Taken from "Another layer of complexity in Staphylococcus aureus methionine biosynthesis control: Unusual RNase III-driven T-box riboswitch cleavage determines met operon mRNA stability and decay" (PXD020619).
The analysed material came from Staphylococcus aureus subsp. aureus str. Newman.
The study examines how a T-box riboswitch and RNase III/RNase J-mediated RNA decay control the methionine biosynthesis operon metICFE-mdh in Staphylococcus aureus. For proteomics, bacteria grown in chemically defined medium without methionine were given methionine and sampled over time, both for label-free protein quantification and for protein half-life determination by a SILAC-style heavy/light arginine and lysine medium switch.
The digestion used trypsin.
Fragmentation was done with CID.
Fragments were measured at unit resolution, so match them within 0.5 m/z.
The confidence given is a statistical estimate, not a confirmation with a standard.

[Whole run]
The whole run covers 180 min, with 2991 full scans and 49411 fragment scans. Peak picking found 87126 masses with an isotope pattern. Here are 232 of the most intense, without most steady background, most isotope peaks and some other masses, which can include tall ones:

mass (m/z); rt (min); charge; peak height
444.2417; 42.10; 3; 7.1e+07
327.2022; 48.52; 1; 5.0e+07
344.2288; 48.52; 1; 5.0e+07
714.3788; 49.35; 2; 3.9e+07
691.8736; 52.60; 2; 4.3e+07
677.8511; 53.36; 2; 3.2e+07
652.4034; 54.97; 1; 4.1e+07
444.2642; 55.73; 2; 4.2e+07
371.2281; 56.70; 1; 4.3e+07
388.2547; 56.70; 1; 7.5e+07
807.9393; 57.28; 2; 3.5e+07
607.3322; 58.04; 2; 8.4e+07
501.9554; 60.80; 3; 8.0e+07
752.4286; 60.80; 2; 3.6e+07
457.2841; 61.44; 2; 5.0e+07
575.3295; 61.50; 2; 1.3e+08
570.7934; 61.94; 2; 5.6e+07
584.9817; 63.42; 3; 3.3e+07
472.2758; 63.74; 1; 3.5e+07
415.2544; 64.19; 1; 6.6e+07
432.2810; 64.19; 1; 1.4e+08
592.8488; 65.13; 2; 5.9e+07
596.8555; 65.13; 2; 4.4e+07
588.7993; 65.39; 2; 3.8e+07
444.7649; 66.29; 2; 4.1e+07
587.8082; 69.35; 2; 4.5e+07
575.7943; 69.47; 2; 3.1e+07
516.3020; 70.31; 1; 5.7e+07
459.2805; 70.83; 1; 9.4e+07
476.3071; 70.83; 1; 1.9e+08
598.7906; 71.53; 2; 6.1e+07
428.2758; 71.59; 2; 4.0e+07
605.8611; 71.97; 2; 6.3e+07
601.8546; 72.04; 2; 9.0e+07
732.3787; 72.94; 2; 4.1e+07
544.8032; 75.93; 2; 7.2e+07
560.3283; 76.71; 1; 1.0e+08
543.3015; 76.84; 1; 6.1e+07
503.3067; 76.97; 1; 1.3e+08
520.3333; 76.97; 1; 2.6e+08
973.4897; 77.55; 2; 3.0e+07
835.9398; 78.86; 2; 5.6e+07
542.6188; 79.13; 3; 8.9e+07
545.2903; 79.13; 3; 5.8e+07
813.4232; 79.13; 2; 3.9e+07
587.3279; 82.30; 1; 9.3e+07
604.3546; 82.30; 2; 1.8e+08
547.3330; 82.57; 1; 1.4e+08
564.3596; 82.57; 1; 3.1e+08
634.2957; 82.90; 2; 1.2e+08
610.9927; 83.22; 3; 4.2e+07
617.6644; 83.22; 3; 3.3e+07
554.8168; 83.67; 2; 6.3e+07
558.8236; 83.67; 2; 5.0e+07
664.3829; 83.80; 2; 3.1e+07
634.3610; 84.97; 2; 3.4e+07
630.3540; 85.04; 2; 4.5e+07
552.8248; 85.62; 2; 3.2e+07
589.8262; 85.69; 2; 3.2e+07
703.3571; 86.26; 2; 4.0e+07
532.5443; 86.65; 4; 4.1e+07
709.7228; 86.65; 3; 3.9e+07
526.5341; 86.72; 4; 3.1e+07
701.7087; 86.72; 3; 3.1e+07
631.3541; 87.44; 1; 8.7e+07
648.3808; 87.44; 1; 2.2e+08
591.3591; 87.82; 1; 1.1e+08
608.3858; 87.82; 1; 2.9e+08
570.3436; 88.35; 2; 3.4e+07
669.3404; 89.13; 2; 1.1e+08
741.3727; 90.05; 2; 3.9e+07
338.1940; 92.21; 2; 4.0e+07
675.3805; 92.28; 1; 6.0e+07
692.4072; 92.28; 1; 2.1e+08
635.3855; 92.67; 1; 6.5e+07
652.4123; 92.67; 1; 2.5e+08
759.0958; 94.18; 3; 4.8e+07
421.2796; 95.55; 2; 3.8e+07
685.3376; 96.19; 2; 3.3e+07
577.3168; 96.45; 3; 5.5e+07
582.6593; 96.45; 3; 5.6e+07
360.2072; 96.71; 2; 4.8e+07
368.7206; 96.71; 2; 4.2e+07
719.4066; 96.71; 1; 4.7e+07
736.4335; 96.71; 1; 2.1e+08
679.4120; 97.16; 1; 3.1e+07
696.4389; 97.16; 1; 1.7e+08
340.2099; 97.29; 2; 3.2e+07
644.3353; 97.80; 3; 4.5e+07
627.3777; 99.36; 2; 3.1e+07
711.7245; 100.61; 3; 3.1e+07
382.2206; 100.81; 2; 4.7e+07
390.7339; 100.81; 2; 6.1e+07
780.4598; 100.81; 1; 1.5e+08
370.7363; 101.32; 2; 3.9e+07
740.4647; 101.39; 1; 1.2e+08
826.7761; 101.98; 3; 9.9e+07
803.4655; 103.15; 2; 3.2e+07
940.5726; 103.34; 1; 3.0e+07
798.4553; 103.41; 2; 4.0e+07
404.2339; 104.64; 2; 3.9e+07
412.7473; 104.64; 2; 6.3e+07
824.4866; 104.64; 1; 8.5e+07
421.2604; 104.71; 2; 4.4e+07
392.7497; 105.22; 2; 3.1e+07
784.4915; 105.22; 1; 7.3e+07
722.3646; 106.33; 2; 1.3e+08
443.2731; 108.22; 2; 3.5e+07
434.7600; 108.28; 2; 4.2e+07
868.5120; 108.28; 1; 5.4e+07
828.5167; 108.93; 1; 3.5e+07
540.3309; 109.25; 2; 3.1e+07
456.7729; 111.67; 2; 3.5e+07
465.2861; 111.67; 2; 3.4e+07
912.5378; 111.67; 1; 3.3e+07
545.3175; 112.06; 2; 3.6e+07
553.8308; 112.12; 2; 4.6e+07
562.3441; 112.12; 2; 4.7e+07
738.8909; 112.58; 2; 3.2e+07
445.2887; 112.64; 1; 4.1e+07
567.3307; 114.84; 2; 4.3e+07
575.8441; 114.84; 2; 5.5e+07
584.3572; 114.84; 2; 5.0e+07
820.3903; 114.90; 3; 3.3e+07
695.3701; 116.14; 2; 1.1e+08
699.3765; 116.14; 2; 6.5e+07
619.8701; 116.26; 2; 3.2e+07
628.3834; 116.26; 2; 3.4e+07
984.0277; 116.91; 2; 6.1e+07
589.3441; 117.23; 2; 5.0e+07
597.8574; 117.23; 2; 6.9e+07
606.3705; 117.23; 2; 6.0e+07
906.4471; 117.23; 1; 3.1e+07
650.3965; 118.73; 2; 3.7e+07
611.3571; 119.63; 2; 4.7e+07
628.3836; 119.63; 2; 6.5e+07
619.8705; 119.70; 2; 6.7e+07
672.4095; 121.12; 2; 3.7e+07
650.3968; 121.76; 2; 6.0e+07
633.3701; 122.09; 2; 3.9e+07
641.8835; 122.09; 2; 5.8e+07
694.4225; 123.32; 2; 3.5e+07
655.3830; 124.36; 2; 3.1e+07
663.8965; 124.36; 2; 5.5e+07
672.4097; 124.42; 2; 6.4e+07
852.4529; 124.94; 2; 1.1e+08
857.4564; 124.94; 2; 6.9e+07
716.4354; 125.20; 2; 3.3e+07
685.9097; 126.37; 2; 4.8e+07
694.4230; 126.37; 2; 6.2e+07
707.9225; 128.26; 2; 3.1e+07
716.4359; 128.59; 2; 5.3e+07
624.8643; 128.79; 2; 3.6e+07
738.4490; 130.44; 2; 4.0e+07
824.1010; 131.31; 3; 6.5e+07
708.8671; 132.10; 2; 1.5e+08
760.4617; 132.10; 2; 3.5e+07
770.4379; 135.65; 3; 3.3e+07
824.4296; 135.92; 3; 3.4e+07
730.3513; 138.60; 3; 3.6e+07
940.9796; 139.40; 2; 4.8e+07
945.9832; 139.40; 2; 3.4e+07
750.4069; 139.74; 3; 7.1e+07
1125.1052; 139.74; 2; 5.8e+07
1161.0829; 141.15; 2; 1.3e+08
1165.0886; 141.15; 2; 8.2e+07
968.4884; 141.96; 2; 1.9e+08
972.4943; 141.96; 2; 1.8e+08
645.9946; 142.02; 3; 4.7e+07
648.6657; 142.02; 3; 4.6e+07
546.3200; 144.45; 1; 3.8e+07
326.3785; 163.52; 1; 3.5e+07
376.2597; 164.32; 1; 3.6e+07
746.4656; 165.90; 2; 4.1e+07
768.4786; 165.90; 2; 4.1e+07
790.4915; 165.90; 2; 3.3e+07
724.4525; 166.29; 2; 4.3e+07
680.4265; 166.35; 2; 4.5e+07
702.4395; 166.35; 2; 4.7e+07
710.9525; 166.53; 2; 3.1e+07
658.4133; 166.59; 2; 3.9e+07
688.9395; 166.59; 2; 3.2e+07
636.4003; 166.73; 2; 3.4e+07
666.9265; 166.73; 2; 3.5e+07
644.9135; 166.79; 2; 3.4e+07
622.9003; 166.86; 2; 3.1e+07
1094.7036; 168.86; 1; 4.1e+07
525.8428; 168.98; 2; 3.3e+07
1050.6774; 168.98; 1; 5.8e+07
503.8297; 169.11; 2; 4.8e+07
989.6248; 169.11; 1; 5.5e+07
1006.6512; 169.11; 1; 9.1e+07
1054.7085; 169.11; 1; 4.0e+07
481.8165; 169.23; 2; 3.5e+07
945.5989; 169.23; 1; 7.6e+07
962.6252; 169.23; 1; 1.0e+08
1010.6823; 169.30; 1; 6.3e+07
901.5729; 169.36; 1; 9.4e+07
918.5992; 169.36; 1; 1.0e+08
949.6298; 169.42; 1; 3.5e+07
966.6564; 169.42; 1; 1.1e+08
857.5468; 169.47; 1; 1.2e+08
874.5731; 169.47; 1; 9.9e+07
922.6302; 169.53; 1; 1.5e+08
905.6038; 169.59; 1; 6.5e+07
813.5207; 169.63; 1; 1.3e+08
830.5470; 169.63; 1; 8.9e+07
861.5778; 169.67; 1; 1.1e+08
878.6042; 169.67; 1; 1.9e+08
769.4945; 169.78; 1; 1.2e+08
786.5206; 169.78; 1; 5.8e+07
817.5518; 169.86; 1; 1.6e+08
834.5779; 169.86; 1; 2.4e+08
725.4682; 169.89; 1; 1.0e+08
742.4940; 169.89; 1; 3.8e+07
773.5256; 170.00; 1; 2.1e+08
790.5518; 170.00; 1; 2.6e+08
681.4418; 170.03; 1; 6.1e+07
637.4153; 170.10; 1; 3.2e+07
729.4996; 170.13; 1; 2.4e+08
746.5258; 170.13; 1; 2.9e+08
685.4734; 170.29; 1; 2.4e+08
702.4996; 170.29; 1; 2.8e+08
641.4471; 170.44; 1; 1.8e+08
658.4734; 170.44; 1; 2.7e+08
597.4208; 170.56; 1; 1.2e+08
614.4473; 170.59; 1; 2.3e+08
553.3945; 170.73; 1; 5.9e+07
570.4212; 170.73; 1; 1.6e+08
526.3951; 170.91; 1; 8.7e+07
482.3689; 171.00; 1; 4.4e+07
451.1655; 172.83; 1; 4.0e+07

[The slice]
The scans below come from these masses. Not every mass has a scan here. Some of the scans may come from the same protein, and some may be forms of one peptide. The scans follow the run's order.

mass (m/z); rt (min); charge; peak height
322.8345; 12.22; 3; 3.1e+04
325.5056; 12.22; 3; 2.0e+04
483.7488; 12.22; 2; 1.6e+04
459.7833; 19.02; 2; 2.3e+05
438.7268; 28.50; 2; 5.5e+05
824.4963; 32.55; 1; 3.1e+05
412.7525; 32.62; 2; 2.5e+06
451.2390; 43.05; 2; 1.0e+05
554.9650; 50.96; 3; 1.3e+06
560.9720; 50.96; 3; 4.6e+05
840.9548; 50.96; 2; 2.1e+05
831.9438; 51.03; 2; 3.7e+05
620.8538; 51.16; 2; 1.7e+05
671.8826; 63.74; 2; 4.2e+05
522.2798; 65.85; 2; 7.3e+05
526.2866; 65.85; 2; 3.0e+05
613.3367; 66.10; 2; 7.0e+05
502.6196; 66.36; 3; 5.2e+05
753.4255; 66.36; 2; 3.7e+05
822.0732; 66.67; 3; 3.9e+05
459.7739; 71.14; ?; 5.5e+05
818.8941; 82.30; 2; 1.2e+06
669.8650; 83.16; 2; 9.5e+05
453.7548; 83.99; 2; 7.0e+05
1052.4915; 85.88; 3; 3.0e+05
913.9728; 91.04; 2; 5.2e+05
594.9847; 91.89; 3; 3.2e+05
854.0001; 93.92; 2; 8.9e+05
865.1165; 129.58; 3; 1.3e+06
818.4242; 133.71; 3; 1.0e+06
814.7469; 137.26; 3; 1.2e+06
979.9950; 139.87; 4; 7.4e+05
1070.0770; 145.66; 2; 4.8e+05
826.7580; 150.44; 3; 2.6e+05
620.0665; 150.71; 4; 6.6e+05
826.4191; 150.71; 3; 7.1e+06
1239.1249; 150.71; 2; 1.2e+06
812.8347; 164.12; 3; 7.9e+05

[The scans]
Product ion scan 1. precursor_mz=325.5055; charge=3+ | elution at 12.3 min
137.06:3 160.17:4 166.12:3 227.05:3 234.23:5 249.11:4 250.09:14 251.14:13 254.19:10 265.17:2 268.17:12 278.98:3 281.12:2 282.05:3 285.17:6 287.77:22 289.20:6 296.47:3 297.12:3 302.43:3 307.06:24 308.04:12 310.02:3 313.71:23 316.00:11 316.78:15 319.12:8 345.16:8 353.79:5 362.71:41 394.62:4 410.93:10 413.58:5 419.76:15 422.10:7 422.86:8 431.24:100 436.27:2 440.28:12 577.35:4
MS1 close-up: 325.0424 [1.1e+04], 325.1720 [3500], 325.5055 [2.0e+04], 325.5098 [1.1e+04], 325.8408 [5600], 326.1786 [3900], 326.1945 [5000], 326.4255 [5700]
Annotation:
mz,ion
440.28,y4
577.35,y5
289.20,y5^2+
362.71,y6^2+
431.24,y7^2+
268.17,b4^2+
410.93,b7^2+
287.77,b5-H2O^2+ or y7^3+
Likeliest peptide: IHFHGNNK[Label:13C(6)15N(2)]
Estimated confidence: 99%
Could also be: n/a
Protein: Diaminopimelate decarboxylase (lysA, A0A0H3KCP4)

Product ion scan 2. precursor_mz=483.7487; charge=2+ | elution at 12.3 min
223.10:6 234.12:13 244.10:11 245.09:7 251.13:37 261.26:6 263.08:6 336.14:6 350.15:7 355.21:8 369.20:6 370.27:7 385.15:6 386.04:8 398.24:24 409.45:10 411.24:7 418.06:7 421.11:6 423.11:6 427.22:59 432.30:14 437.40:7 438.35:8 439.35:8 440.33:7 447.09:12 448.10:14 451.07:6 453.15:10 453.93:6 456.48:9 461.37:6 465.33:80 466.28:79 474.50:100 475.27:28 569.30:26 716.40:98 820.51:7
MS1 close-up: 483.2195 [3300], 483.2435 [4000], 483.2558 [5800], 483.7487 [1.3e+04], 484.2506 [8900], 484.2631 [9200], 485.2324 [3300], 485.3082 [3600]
Relative to scan 1, this peptide measures about 8.01 Da lighter. Moved by the same mass, divided by the ion's charge: scan 1's y4 to 432.30, y5 to 569.30, y7^2+ to 427.22.
Annotation:
mz,ion
261.26,y2
432.30,y4
569.30,y5
716.40,y6
427.22,y7^2+
251.13,b2
398.24,b3
820.51,b7
244.10,y2-NH3
234.12,b2-NH3
223.10,a2
370.27,a3
474.50,p-H2O^2+
Likeliest peptide: IHFHGNNK
Estimated confidence: 99%
Could also be: n/a
Protein: Diaminopimelate decarboxylase (lysA, A0A0H3KCP4)

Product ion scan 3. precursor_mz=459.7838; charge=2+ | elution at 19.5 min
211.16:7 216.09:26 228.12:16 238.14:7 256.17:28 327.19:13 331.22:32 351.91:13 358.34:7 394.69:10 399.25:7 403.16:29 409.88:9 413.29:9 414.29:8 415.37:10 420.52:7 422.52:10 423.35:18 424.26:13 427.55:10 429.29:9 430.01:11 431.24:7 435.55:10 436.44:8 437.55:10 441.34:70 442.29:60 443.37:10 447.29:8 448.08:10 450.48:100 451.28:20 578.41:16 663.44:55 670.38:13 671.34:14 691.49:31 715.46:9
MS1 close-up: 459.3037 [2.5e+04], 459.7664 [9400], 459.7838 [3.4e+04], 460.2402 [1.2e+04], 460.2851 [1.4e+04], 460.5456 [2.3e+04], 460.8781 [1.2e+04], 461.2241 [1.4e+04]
Annotation:
mz,ion
256.17,y2
442.29,y4
578.41,y5
691.49,y6
228.12,b2
663.44,b6
238.14,y2-H2O
211.16,b2-NH3
450.48,p-H2O^2+
443.37,y4 13C
Likeliest peptide: LNLK[Label:13C(6)15N(2)]GETK[Label:13C(6)15N(2)]
Estimated confidence: 99%
Could also be: n/a
Protein: Septation ring formation regulator EzrA (ezrA, A6QHQ1)

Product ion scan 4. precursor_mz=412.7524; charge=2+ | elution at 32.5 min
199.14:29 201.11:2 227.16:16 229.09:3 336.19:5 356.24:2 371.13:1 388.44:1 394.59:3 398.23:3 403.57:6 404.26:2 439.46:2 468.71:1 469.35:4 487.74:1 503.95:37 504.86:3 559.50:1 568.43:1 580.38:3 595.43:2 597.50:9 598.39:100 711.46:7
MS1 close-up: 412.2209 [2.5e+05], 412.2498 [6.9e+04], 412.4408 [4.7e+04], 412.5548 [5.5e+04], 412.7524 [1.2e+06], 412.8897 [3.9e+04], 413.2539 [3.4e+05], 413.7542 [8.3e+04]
Annotation:
mz,ion
598.39,y5
711.46,y6
227.16,b2
580.38,y5-H2O
199.14,a2
Likeliest peptide: LIELSNK[Label:13C(6)15N(2)]
Estimated confidence: 98%
Could also be: n/a
Protein: Snterotoxin A (A0A0U5AQ00)

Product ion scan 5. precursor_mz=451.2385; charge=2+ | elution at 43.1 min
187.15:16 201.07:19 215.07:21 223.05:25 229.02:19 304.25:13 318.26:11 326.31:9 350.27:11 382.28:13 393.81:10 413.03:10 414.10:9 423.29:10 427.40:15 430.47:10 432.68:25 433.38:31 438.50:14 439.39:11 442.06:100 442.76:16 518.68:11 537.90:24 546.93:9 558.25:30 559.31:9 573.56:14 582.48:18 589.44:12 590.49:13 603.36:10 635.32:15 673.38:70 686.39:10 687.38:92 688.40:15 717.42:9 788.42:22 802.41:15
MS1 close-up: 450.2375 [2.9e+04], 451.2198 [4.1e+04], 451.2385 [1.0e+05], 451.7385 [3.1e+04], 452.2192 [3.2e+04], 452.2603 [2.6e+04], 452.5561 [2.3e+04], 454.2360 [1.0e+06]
Annotation:
mz,ion
427.40,y3
558.25,y4
687.38,y5
788.42,y6
215.07,b2
717.42,b6
326.31,b3-H2O
187.15,a2
442.06,p-H2O^2+
559.31,y4 13C
688.40,y5 13C
Likeliest peptide: ITEMIER[Label:13C(6)15N(4)]
Estimated confidence: 99%
Could also be: n/a
Protein: Bacilliredoxin SAV1514 (SAV1514, Q99TX9)

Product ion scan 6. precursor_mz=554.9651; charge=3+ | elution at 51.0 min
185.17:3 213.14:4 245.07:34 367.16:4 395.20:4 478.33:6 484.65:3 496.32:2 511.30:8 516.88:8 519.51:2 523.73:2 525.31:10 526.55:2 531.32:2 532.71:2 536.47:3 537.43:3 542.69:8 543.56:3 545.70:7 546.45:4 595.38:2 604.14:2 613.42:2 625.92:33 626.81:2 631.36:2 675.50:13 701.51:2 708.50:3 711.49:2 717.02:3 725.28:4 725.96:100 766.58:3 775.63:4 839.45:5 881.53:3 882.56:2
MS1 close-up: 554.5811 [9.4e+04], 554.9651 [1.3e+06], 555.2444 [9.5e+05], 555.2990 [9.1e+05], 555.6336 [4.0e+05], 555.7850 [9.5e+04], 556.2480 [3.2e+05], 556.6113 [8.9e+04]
Annotation:
mz,ion
516.88,y9^2+
625.92,y11^2+
675.50,y12^2+
725.96,y13^2+
775.63,y14^2+
213.14,b2
631.36,b6
395.20,b4-H2O
185.17,a2
Likeliest peptide: LVTVFAGQDKEATQR
Estimated confidence: 99%
Could also be: n/a
Protein: Bacilliredoxin SAV1514 (SAV1514, Q99TX9)

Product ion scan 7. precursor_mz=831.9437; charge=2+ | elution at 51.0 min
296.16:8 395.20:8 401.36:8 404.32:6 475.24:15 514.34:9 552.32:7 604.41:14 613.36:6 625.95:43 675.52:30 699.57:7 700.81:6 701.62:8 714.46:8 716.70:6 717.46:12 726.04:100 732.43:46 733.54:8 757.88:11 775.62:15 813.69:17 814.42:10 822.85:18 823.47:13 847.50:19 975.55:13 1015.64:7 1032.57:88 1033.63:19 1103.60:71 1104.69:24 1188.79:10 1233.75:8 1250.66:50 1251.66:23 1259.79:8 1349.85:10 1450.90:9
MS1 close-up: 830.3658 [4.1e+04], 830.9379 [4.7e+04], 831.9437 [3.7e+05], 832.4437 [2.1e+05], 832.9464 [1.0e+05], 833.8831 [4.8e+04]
The same neutral mass as scan 6, at another charge and at about the same time. Shared peaks include that scan's y11^2+, y12^2+, y13^2+ and y14^2+.
Annotation:
mz,ion
404.32,y3
475.24,y4
604.41,y5
732.43,y6
847.50,y7
975.55,y8
1032.57,y9
1103.60,y10
552.32,y10^2+
1250.66,y11
625.95,y11^2+
1349.85,y12
675.52,y12^2+
1450.90,y13
726.04,y13^2+
775.62,y14^2+
1188.79,b11
1259.79,b12
714.46,y6-H2O
1015.64,y9-NH3
296.16,b3-H2O
395.20,b4-H2O
613.36,b6-H2O
822.85,p-H2O^2+
733.54,y6 13C
1033.63,y9 13C
1104.69,y10 13C
1251.66,y11 13C
Likeliest peptide: LVTVFAGQDKEATQR
Estimated confidence: 99%
Could also be: n/a
Protein: Bacilliredoxin SAV1514 (SAV1514, Q99TX9)

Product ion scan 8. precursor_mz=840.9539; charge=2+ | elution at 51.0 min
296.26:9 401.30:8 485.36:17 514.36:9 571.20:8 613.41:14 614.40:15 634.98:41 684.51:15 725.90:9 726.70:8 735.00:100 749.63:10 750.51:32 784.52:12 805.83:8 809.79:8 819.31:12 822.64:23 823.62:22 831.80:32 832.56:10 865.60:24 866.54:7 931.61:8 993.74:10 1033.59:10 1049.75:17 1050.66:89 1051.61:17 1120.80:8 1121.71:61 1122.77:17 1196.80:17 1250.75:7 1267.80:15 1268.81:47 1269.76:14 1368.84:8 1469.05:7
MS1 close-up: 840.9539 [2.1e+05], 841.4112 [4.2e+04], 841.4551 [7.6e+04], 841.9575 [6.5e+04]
Compared with scan 6, this peptide measures about 18.02 Da heavier. Moved by the same mass, divided by the ion's charge: scan 6's y11^2+ to 634.98, y12^2+ to 684.51, y13^2+ to 735.00, y14^2+ to 784.52.
Annotation:
mz,ion
485.36,y4
614.40,y5
750.51,y6
865.60,y7
993.74,y8
1050.66,y9
1121.71,y10
1268.81,y11
634.98,y11^2+
684.51,y12^2+
735.00,y13^2+
784.52,y14^2+
931.61,b9
1196.80,b11
1267.80,b12
1368.84,b13
1033.59,y9-NH3
613.41,b6-H2O
1049.75,b10-H2O
296.26,y2-NH3 or b3-H2O
831.80,p-H2O^2+
866.54,y7 13C
1051.61,y9 13C
1122.77,y10 13C
1269.76,y11 13C
Likeliest peptide: LVTVFAGQDK[Label:13C(6)15N(2)]EATQR[Label:13C(6)15N(4)]
Estimated confidence: 99%
Could also be: n/a
Protein: Bacilliredoxin SAV1514 (SAV1514, Q99TX9)

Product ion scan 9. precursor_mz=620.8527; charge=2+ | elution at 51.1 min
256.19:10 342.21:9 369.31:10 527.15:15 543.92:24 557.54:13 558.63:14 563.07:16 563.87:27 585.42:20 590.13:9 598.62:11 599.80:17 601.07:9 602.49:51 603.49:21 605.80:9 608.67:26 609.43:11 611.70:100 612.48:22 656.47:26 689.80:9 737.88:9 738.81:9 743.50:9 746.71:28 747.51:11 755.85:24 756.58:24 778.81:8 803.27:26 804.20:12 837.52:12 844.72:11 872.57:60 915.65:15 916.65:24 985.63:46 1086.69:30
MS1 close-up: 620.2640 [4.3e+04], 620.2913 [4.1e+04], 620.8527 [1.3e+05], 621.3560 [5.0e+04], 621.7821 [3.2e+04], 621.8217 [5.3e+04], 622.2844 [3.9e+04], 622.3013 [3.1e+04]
Annotation:
mz,ion
256.19,y2
369.31,y3
585.42,y5
557.54,b4
656.47,b5
743.50,b6
872.57,b7
985.63,b8
1086.69,b9
543.92,b9^2+
611.70,p-H2O^2+
Likeliest peptide: R[Label:13C(6)15N(4)]NYLVSELTK[Label:13C(6)15N(2)]
Estimated confidence: 98%
Could also be: n/a
Protein: Aminotransferase (NWMN_0919, A0A0H3K7A7)

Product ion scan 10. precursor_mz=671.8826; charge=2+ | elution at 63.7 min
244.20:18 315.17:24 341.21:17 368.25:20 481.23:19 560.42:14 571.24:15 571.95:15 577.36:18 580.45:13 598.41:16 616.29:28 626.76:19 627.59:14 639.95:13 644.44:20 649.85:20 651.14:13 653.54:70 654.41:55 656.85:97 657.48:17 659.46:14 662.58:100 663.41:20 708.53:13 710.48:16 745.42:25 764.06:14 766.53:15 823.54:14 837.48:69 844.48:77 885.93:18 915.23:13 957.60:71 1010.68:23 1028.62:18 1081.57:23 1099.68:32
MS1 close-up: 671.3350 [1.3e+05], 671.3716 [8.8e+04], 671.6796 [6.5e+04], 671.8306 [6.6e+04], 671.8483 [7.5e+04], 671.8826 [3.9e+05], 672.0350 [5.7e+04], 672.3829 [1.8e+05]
Annotation:
mz,ion
244.20,y2
315.17,y3
616.29,y6
745.42,y7
844.48,y8
957.60,y9
598.41,b6
1028.62,b10
1099.68,b11
368.25,b4-H2O
481.23,b5-H2O
580.45,b6-H2O
710.48,b7-NH3
1081.57,b11-H2O
662.58,p-H2O^2+
Likeliest peptide: GNTIIVESTIAPK
Estimated confidence: 99%
Could also be: n/a
Protein: Capsular polysaccharide biosynthesis protein CapO (capO, A0A0H3K6C8)

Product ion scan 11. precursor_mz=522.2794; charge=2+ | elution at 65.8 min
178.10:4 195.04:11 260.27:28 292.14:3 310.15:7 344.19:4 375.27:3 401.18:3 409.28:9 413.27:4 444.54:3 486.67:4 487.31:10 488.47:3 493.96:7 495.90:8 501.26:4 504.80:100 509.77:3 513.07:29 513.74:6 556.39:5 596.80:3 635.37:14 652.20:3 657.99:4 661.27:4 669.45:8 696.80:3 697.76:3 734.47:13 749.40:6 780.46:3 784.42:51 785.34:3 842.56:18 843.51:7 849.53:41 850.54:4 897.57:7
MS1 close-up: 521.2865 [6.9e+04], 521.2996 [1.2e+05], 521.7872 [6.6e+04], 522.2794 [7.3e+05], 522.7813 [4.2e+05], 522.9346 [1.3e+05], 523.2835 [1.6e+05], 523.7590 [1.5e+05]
Annotation:
mz,ion
260.27,y2
375.27,y3
635.37,y5
734.47,y6
849.53,y7
493.96,y8^2+
195.04,b2
310.15,b3
409.28,b4
556.39,b5
669.45,b6
784.42,b7
897.57,b8
292.14,b3-H2O
513.07,p-H2O^2+
785.34,b7 13C
850.54,y7 13C
Likeliest peptide: GHDVFLDLK
Estimated confidence: 99%
Could also be: n/a
Protein: Orotidine 5'-phosphate decarboxylase (pyrF, A6QGA5)

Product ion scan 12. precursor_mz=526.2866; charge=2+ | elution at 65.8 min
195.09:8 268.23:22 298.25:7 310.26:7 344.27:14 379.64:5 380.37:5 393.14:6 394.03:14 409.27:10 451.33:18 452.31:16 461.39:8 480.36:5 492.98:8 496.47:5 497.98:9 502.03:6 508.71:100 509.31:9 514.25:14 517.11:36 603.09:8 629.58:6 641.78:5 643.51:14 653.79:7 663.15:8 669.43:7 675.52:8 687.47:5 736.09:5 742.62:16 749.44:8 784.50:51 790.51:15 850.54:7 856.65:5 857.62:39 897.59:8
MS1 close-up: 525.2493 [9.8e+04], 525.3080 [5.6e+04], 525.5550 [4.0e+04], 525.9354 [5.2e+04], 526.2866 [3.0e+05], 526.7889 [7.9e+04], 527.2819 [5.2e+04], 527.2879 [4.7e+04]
Against scan 11, the neutral mass is about 8.01 Da heavier. Recurring here: scan 11's b2, b3, b4, b6, b7 and b8. Moved by the same mass, divided by the ion's charge: that scan's y2 to 268.23, y5 to 643.51, y6 to 742.62, y7 to 857.62, y8^2+ to 497.98.
Annotation:
mz,ion
268.23,y2
496.47,y4
643.51,y5
742.62,y6
857.62,y7
497.98,y8^2+
195.09,b2
310.26,b3
409.27,b4
669.43,b6
784.50,b7
897.59,b8
517.11,p-H2O^2+
Likeliest peptide: GHDVFLDLK[Label:13C(6)15N(2)]
Estimated confidence: 99%
Could also be: n/a
Protein: Orotidine 5'-phosphate decarboxylase (pyrF, A6QGA5)

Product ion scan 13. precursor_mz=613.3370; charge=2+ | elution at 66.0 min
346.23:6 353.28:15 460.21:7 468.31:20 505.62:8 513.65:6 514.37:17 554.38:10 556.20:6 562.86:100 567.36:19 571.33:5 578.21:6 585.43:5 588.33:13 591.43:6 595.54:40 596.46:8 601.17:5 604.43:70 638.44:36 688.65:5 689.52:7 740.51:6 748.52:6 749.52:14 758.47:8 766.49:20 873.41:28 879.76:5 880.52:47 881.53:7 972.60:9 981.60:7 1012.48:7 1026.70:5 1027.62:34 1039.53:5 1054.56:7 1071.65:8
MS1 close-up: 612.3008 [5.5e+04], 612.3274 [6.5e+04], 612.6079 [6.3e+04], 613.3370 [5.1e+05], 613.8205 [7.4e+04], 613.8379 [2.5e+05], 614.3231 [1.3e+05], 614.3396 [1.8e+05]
Annotation:
mz,ion
353.28,y3
468.31,y4
567.36,y5
638.44,y6
766.49,y7
880.52,y8
1027.62,y9
514.37,y9^2+
562.86,y10^2+
346.23,b3
460.21,b4
588.33,b5
758.47,b7
873.41,b8
972.60,b9
1071.65,b10
748.52,y7-H2O
749.52,y7-NH3
571.33,b5-NH3
740.51,b7-H2O
1054.56,b10-NH3
604.43,p-H2O^2+
881.53,y8 13C
Likeliest peptide: TPFNQAVDVVK[Label:13C(6)15N(2)]
Estimated confidence: 99%
Could also be: n/a
Protein: Alcohol dehydrogenase (adh, Q99W07)

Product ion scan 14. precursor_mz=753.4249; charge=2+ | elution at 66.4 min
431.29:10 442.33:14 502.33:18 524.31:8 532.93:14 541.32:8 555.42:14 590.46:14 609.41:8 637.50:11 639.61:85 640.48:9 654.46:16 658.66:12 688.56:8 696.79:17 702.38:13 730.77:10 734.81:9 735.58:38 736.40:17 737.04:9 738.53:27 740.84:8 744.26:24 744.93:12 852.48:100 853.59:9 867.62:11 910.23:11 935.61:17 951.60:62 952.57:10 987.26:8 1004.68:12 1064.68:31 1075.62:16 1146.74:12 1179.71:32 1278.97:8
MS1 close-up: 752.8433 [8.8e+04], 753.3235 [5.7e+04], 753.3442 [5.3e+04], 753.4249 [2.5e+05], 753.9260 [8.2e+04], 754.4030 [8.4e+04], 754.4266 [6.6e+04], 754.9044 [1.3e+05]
Annotation:
mz,ion
431.29,y5
502.33,y6
639.61,y7
738.53,y8
852.48,y9
951.60,y10
1064.68,y11
532.93,y11^2+
1179.71,y12
590.46,y12^2+
442.33,b4
555.42,b5
654.46,b6
867.62,b8
1004.68,b9
1075.62,b10
1146.74,b11
637.50,b6-NH3
640.48,y7 13C
853.59,y9 13C
952.57,y10 13C
Likeliest peptide: LNVDLVNVHAAGGVK
Estimated confidence: 99%
Could also be: n/a
Protein: Orotidine 5'-phosphate decarboxylase (pyrF, A6QGA5)

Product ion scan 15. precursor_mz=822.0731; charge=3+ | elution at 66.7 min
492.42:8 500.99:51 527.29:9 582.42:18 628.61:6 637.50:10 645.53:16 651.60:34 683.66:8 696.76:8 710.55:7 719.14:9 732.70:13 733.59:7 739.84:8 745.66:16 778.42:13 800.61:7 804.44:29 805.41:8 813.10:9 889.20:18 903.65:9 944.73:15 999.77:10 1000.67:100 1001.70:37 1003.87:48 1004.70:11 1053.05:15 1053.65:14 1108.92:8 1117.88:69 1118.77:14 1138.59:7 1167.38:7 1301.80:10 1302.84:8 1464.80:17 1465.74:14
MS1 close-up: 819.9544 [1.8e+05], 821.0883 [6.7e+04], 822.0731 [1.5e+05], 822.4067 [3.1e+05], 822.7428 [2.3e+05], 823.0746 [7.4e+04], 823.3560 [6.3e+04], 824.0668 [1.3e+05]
Annotation:
mz,ion
732.70,y6
903.65,y8
1000.67,y9
500.99,y9^2+
582.42,y10^2+
889.20,y16^2+
1003.87,y18^2+
1053.05,y19^2+
1117.88,y20^2+
1167.38,y21^2+
1138.59,b11
1301.80,b12
651.60,b12^2+
1464.80,b13
1108.92,y20-H2O^2+
745.66,b7 or y20^3+
733.59,y6 13C
1001.70,y9 13C
1302.84,b12 13C
1465.74,b13 13C
Likeliest peptide: MVEVTQGAHANYYPGNPPLHLR
Estimated confidence: 90%
Could also be: n/a
Protein: a variant or close relative of Coenzyme A disulfide reductase (cdr, A6QFI1)

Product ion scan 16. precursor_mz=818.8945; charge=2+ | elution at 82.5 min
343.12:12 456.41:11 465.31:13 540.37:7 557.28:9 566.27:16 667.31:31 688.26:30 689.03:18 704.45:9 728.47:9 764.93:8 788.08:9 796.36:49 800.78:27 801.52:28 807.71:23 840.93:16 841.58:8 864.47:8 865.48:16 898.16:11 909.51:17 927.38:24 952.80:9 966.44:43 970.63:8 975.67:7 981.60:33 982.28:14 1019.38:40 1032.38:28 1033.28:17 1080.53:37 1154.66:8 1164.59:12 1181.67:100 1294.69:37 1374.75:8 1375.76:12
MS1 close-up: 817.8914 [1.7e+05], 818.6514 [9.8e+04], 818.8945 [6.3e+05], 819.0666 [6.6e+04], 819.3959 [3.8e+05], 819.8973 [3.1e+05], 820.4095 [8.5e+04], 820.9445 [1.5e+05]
Annotation:
mz,ion
465.31,y4
566.27,y5
667.31,y6
796.36,y7
909.51,y8
966.44,y9
1080.53,y10
1181.67,y11
1294.69,y12
704.45,y13^2+
343.12,b3
456.41,b4
557.28,b5
728.47,b7
841.58,b8
970.63,b9
1164.59,y11-NH3
540.37,b5-NH3
1154.66,b11-H2O
Likeliest peptide: DNIITNGLETTC[Carbamidomethyl]ASK
Estimated confidence: 99%
Could also be: n/a
Protein: Glutamyl-tRNA(Gln) amidotransferase subunit A (gatA, A6QIC8)

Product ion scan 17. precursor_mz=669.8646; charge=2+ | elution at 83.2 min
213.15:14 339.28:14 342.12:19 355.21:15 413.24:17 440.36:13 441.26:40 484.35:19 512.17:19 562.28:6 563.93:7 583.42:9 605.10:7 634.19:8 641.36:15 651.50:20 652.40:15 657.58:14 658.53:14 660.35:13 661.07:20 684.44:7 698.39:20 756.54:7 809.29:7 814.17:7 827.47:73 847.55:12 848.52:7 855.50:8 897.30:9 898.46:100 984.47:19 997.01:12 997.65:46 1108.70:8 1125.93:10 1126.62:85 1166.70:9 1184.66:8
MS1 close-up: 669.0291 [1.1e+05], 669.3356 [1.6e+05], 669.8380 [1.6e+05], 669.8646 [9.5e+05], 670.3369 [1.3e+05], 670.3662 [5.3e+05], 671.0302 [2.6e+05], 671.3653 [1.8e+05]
Annotation:
mz,ion
355.21,y3
583.42,y5
698.39,y6
827.47,y7
898.46,y8
997.65,y9
1126.62,y10
563.93,y10^2+
213.15,b2
342.12,b3
441.26,b4
512.17,b5
641.36,b6
756.54,b7
855.50,b8
984.47,b9
1184.66,b11
809.29,y7-H2O
1108.70,y10-H2O
413.24,a4
484.35,y4 or a5
661.07,p-H2O^2+
Likeliest peptide: VIEVAEDVESLK[Label:13C(6)15N(2)]
Estimated confidence: 99%
Could also be: n/a
Protein: Alcohol dehydrogenase (adh, Q99W07)

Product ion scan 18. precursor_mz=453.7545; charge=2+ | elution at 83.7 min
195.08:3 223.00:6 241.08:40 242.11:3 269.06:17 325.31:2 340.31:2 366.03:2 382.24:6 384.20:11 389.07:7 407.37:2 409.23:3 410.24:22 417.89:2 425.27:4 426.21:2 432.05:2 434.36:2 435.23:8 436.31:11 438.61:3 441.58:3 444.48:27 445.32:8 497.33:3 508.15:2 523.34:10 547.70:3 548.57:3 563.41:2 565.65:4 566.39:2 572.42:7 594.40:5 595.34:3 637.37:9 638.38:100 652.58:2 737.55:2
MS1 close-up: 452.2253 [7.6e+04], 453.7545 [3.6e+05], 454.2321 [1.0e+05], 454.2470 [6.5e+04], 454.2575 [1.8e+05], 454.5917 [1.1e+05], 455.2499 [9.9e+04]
Annotation:
mz,ion
436.31,y3
637.37,b5
Likeliest peptide: EVLER[Label:13C(6)15N(4)]DK[Label:13C(6)15N(2)]
Estimated confidence: 55%
Could also be: n/a
Protein: UvrABC system protein A (uvrA, P63382), if the peptide is right

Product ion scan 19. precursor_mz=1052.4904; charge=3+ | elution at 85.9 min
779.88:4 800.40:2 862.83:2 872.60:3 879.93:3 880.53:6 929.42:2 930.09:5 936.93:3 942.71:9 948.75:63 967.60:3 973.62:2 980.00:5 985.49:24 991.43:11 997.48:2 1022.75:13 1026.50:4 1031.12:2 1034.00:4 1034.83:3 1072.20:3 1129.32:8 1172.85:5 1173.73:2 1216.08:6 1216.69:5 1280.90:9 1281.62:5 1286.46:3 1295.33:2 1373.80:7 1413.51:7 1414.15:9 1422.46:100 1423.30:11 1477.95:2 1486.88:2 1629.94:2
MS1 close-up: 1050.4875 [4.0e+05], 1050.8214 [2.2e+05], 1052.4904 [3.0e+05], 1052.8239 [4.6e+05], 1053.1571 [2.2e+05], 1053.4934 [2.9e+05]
Annotation:
mz,ion
779.88,y14^2+
1629.94,y15
872.60,y16^2+
929.42,y17^2+
1022.75,y18^2+
1072.20,y19^2+
1129.32,y20^2+
1172.85,y21^2+
1216.08,y22^2+
1280.90,y23^2+
1373.80,y25^2+
1422.46,y26^2+
948.75,y26^3+
991.43,y27^3+
1281.62,b12-NH3
985.49,a10 or y27-H2O^3+
Likeliest peptide: LAQPGEESSNVWNNAGTGHSALC[Carbamidomethyl]ELNYTK[Label:13C(6)15N(2)]
Estimated confidence: 90%
Could also be: n/a
Protein: Probable malate:quinone oxidoreductase 1 (mqo1, P65421)

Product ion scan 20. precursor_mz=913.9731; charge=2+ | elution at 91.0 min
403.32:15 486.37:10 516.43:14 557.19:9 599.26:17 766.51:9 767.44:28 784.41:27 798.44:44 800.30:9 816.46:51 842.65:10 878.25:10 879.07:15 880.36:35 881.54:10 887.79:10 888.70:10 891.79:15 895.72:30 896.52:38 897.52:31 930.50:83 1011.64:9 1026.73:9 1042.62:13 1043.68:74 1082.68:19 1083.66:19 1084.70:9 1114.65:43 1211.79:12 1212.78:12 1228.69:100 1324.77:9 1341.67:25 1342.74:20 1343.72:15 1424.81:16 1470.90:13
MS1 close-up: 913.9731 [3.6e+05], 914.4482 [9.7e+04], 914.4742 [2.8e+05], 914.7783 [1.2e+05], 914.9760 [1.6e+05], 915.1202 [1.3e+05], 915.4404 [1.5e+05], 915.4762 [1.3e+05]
Annotation:
mz,ion
403.32,y3
516.43,y4
816.46,y7
930.50,y8
1043.68,y9
1114.65,y10
1228.69,y11
1341.67,y12
1470.90,y13
486.37,b4
599.26,b5
784.41,b7
1011.64,b9
1424.81,b13
798.44,y7-H2O
1324.77,y12-NH3
766.51,b7-H2O
767.44,b7-NH3
1342.74,y12 13C
Likeliest peptide: LNEEINAINGNEITFK[Label:13C(6)15N(2)]
Estimated confidence: 99%
Could also be: n/a
Protein: Coenzyme A disulfide reductase (cdr, A6QFI1)

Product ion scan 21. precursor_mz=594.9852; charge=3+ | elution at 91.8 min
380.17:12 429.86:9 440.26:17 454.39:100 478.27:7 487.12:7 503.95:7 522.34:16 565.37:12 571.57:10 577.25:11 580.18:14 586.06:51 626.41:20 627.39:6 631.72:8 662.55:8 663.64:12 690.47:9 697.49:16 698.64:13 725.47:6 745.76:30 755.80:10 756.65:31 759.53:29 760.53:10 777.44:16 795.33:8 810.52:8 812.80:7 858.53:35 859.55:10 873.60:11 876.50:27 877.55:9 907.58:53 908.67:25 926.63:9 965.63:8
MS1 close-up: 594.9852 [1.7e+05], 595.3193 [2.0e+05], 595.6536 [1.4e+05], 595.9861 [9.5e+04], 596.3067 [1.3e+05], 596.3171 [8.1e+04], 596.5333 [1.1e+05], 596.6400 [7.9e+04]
Annotation:
mz,ion
440.26,y4
626.41,y5
697.49,y6
810.52,y7
907.58,y8
454.39,y8^2+
503.95,y9^2+
631.72,y12^2+
745.76,y14^2+
795.33,y15^2+
522.34,b4
690.47,b6
777.44,b7
876.50,b8
759.53,b7-H2O
858.53,b8-H2O
429.86,b8-H2O^2+
478.27,b9-H2O^2+
663.64,b12-H2O^2+
627.39,y5 13C
760.53,b7-H2O 13C
859.55,b8-H2O 13C
877.55,b8 13C
908.67,y8 13C
Likeliest peptide: [Carbamidomethyl]-HVDLPASVPLAWGAHR
Estimated confidence: 85%
Could also be: n/a
Protein: Coenzyme A disulfide reductase (cdr, A6QFI1)

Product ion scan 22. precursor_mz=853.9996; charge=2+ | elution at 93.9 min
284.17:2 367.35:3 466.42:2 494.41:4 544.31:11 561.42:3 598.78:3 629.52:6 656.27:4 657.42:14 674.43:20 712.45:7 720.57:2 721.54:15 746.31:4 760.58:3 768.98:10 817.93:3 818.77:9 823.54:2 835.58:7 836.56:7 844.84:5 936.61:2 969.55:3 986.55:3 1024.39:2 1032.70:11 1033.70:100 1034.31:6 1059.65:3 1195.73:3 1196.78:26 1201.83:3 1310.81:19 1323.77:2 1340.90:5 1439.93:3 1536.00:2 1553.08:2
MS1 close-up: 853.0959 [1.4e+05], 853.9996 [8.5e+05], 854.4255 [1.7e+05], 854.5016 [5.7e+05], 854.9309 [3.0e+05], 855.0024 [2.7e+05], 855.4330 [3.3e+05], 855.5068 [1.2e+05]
Annotation:
mz,ion
367.35,y3
466.42,y4
721.54,y7
835.58,y8
936.61,y9
1033.70,y10
1196.78,y11
1310.81,y12
712.45,y13^2+
768.98,y14^2+
818.77,y15^2+
284.17,b3
674.43,b6
986.55,b9
1340.90,b13
1439.93,b14
1553.08,b15
494.41,b5-NH3
657.42,b6-NH3
969.55,b9-NH3
1323.77,b13-NH3
1536.00,b15-NH3
Likeliest peptide: AVLLNYPTNPTGVVLK[Label:13C(6)15N(2)]
Estimated confidence: 99%
Could also be: n/a
Protein: Aminotransferase (NWMN_0919, A0A0H3K7A7)

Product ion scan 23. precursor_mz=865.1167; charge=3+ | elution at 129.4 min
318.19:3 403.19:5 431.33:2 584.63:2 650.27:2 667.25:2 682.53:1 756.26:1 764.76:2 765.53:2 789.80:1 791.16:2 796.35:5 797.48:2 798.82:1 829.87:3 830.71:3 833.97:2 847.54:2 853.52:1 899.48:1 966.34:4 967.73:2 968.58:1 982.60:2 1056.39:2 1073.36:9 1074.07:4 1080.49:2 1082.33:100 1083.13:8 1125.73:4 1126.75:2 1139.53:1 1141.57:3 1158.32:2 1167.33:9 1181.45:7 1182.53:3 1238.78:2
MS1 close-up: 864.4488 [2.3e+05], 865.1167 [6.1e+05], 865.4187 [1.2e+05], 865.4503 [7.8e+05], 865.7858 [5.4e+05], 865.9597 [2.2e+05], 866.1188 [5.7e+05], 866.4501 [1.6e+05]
Compared with scan 16, this peptide measures about 956.55 Da heavier. Recurring here: scan 16's y6, y7, y9, y10 and y11.
Annotation:
mz,ion
667.25,y6
796.35,y7
966.34,y9
1080.49,y10
1181.45,y11
1082.33,y20^2+
1167.33,y22^2+
318.19,b3
403.19,a4
1073.36,y20-H2O^2+ or y20-NH3^2+
797.48,y7 13C
1182.53,y11 13C
Likeliest peptide: LFGIPMGIKDNIITNGLETTC[Carbamidomethyl]ASK
Estimated confidence: 90%
Could also be: n/a
Protein: Glutamyl-tRNA(Gln) amidotransferase subunit A (gatA, A6QIC8)

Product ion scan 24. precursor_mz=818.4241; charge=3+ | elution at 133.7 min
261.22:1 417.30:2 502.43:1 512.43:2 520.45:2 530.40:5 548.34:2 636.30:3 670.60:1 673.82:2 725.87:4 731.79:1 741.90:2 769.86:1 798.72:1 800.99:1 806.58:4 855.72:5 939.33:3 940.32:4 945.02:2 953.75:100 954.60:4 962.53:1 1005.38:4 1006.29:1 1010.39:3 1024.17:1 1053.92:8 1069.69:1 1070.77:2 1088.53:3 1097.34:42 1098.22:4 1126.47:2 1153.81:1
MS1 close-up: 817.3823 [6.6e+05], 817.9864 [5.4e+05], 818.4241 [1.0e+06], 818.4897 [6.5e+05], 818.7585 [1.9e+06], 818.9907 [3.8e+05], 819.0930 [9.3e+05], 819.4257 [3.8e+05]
Annotation:
mz,ion
1005.38,b19^2+
Likeliest peptide: IC[Carbamidomethyl]ANVPAQIAC[Carbamidomethyl]ITALNEGLEAPK
Estimated confidence: 40%
Could also be: n/a
Protein: Aminotransferase (NWMN_0919, A0A0H3K7A7), if the peptide is right

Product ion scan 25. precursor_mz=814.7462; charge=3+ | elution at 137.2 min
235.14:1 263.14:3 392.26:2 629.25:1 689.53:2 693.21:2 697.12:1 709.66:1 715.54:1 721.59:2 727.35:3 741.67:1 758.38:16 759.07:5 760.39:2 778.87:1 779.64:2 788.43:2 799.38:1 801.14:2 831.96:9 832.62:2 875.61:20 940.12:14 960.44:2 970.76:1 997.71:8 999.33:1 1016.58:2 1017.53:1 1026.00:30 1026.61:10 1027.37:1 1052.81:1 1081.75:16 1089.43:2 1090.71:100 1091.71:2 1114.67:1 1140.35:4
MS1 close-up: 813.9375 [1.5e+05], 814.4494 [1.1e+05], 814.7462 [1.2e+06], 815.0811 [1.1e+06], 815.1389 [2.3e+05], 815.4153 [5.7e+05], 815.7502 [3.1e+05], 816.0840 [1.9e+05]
Annotation:
mz,ion
758.38,y14^2+
831.96,y15^2+
875.61,y16^2+
940.12,y17^2+
997.71,y18^2+
1026.00,y19^2+
1090.71,y20^2+
727.35,y20^3+
1140.35,y21^2+
263.14,b2
693.21,b6
1081.75,y20-H2O^2+
Likeliest peptide: YVEGDESFPIESGIK[Label:13C(6)15N(2)]DITDAIK[Label:13C(6)15N(2)]
Estimated confidence: 99%
Could also be: n/a
Protein: Diaminopimelate decarboxylase (lysA, A0A0H3KCP4)

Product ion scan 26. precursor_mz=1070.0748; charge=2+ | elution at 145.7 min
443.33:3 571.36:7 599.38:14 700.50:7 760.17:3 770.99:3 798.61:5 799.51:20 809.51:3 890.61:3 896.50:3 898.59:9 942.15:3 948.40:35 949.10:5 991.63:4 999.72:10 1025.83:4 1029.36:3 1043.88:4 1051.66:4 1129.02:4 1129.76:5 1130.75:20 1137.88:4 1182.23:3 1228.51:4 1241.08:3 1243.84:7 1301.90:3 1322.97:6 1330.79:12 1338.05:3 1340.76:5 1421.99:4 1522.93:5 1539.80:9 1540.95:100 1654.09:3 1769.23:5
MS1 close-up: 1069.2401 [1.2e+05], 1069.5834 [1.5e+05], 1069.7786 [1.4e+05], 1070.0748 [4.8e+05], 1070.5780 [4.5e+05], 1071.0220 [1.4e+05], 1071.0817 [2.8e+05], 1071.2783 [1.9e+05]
Annotation:
mz,ion
443.33,y5
700.50,y8
799.51,y9
898.59,y10
999.72,y11
1130.75,y12
1243.84,y13
1330.79,y14
1540.95,y16
770.99,y16^2+
1654.09,y17
809.51,b8
896.50,b9
1340.76,b13
991.63,b10-H2O
1421.99,b14-H2O
571.36,a6
599.38,y7 or b6
Likeliest peptide: GVDVDIPLSIMTVVTGVSGSGK[Label:13C(6)15N(2)]
Estimated confidence: 99%
Could also be: n/a
Protein: a variant or close relative of UvrABC system protein A (uvrA, P63382)

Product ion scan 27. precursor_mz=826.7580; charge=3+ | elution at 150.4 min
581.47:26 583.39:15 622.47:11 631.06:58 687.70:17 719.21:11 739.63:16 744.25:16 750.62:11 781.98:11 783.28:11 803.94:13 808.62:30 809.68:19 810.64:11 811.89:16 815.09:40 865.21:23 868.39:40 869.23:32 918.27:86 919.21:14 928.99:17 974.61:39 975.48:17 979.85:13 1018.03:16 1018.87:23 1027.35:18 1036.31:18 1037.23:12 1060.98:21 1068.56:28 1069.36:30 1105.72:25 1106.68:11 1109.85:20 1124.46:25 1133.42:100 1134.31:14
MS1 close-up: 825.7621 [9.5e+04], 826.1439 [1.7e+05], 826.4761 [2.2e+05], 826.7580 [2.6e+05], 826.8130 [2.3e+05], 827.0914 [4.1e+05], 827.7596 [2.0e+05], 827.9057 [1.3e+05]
Annotation:
mz,ion
622.47,y5
1105.72,y9
781.98,y13^2+
581.47,b10^2+
631.06,b11^2+
687.70,b12^2+
744.25,b13^2+
808.62,b14^2+
865.21,b15^2+
928.99,b16^2+
979.85,b17^2+
1036.31,b18^2+
1109.85,b19^2+
1106.68,y9 13C
Likeliest peptide: HQIEGHDVMNVINQLQTLFNK
Estimated confidence: 99%
Could also be: n/a
Protein: Bacilliredoxin SAV1514 (SAV1514, Q99TX9)

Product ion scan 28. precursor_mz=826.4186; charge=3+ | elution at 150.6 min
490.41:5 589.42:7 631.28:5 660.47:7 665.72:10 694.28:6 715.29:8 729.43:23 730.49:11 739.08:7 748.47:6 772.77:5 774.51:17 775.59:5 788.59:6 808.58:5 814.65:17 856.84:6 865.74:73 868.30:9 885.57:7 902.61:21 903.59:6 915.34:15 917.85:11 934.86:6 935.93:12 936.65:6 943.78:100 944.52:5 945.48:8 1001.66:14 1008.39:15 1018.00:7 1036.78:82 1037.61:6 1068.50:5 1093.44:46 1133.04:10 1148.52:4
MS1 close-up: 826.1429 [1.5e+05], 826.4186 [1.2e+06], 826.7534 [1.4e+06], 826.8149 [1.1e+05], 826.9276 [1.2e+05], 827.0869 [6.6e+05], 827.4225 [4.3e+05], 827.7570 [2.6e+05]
Annotation:
mz,ion
490.41,y4
589.42,y5
660.47,y6
774.51,y7
902.61,y8
1001.66,y9
665.72,y12^2+
715.29,y13^2+
772.77,y14^2+
865.74,y16^2+
915.34,y17^2+
943.78,y18^2+
1008.39,y19^2+
1036.78,y20^2+
1093.44,y21^2+
729.43,y21^3+
748.47,b7
1148.52,b11
739.08,b14^2+
788.59,b15^2+
885.57,y8-NH3
631.28,b6-H2O
935.93,b18-H2O^2+
775.59,y7 13C
903.59,y8 13C
Likeliest peptide: EYLGEGVADDVKEAVQNAVETLK
Estimated confidence: 99%
Could also be: n/a
Protein: Glutamyl-tRNA(Gln) amidotransferase subunit A (gatA, A6QIC8)

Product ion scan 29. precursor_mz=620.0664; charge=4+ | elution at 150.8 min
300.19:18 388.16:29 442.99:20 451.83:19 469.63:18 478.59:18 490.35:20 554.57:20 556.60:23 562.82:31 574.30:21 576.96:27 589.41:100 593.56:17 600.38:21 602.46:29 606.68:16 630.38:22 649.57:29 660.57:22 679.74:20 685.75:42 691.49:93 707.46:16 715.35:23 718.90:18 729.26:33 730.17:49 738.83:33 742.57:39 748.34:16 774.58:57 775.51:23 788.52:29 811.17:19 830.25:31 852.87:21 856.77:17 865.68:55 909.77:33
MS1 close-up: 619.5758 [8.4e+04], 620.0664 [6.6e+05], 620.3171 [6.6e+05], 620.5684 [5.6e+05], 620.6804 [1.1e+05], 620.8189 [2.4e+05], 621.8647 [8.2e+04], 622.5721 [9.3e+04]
The same neutral mass as scan 28, in a different charge state and at about the same time. Recurring here: scan 28's b15^2+, y4, y5, y6, y7, y13^2+, y16^2+ and y21^3+.
Annotation:
mz,ion
490.35,y4
589.41,y5
660.57,y6
774.58,y7
451.83,y8^2+
715.35,y13^2+
830.25,y15^2+
865.68,y16^2+
691.49,y20^3+
729.26,y21^3+
649.57,b6
748.34,b7
738.83,b14^2+
788.52,b15^2+
852.87,b16^2+
909.77,b17^2+
574.30,b5-H2O
730.17,b14-H2O^2+
775.51,y7 13C
Likeliest peptide: EYLGEGVADDVKEAVQNAVETLK
Estimated confidence: 99%
Could also be: n/a
Protein: Glutamyl-tRNA(Gln) amidotransferase subunit A (gatA, A6QIC8)

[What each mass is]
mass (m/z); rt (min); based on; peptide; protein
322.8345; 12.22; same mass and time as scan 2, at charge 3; IHFHGNNK; lysA
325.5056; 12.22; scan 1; IHFHGNNK[Label:13C(6)15N(2)]; lysA
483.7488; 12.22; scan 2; IHFHGNNK; lysA
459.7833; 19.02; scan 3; LNLK[Label:13C(6)15N(2)]GETK[Label:13C(6)15N(2)]; ezrA
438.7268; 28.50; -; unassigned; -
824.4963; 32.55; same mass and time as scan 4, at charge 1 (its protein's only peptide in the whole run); LIELSNK[Label:13C(6)15N(2)]; Snterotoxin A (A0A0U5AQ00) (rests on one peptide)
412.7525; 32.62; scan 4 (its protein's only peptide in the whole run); LIELSNK[Label:13C(6)15N(2)]; Snterotoxin A (A0A0U5AQ00) (rests on one peptide)
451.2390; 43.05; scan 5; ITEMIER[Label:13C(6)15N(4)]; SAV1514
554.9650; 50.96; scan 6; LVTVFAGQDKEATQR; SAV1514
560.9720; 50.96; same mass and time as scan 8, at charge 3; LVTVFAGQDK[Label:13C(6)15N(2)]EATQR[Label:13C(6)15N(4)]; SAV1514
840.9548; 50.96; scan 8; LVTVFAGQDK[Label:13C(6)15N(2)]EATQR[Label:13C(6)15N(4)]; SAV1514
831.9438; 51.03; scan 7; LVTVFAGQDKEATQR; SAV1514
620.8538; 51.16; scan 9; R[Label:13C(6)15N(4)]NYLVSELTK[Label:13C(6)15N(2)]; Aminotransferase (A0A0H3K7A7)
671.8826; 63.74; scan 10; GNTIIVESTIAPK; capO
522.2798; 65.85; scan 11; GHDVFLDLK; pyrF
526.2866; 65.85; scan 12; GHDVFLDLK[Label:13C(6)15N(2)]; pyrF
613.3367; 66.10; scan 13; TPFNQAVDVVK[Label:13C(6)15N(2)]; adh
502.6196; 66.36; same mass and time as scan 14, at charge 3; LNVDLVNVHAAGGVK; pyrF
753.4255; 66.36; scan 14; LNVDLVNVHAAGGVK; pyrF
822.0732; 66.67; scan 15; MVEVTQGAHANYYPGNPPLHLR; a variant or close relative of cdr
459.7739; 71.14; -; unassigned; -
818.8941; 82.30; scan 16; DNIITNGLETTC[Carbamidomethyl]ASK; gatA
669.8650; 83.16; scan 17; VIEVAEDVESLK[Label:13C(6)15N(2)]; adh
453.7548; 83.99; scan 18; EVLER[Label:13C(6)15N(4)]DK[Label:13C(6)15N(2)] (uncertain); uvrA, if the peptide is right
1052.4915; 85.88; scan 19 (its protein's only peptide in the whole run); LAQPGEESSNVWNNAGTGHSALC[Carbamidomethyl]ELNYTK[Label:13C(6)15N(2)]; mqo1 (rests on one peptide)
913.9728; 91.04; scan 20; LNEEINAINGNEITFK[Label:13C(6)15N(2)]; cdr
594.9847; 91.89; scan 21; [Carbamidomethyl]-HVDLPASVPLAWGAHR; cdr
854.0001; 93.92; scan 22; AVLLNYPTNPTGVVLK[Label:13C(6)15N(2)]; Aminotransferase (A0A0H3K7A7)
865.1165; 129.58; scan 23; LFGIPMGIKDNIITNGLETTC[Carbamidomethyl]ASK; gatA
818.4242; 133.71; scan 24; IC[Carbamidomethyl]ANVPAQIAC[Carbamidomethyl]ITALNEGLEAPK (only a guess); Aminotransferase (A0A0H3K7A7), if the peptide is right
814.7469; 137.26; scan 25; YVEGDESFPIESGIK[Label:13C(6)15N(2)]DITDAIK[Label:13C(6)15N(2)]; lysA
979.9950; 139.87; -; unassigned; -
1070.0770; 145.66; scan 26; GVDVDIPLSIMTVVTGVSGSGK[Label:13C(6)15N(2)]; a variant or close relative of uvrA
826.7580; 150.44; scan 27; HQIEGHDVMNVINQLQTLFNK; SAV1514
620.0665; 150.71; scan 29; EYLGEGVADDVKEAVQNAVETLK; gatA
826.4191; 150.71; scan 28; EYLGEGVADDVKEAVQNAVETLK; gatA
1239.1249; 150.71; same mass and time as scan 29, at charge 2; EYLGEGVADDVKEAVQNAVETLK; gatA
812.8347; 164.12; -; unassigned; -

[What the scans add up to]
- Scans 1, 2 and 25: 2 peptides of Diaminopimelate decarboxylase (lysA, A0A0H3KCP4). These scans cover residues 101-108 and 242-263 of its 421 residues.
- Scans 5, 6, 7, 8 and 27: 3 peptides of Bacilliredoxin SAV1514 (SAV1514, Q99TX9). These scans cover residues 76-90 and 113-140 of its 145 residues.
- Scans 9 and 22: 2 peptides of Aminotransferase (NWMN_0919, A0A0H3K7A7). These scans cover residues 163-178 and 295-304 of its 384 residues. Scan 24 may belong here too.
- Scans 11, 12 and 14: 2 peptides of Orotidine 5'-phosphate decarboxylase (pyrF, A6QGA5). These scans cover residues 52-60 and 78-92 of its 230 residues.
- Scans 13 and 17: 2 peptides of Alcohol dehydrogenase (adh, Q99W07). These scans cover residues 64-75 and 242-252 of its 336 residues.
- Scans 15, 20 and 21: 3 peptides of Coenzyme A disulfide reductase (cdr, A6QFI1) or of its close relatives.
- Scans 16, 23, 28 and 29: 3 peptides of Glutamyl-tRNA(Gln) amidotransferase subunit A (gatA, A6QIC8). These scans cover residues 71-94 and 266-288 of its 485 residues.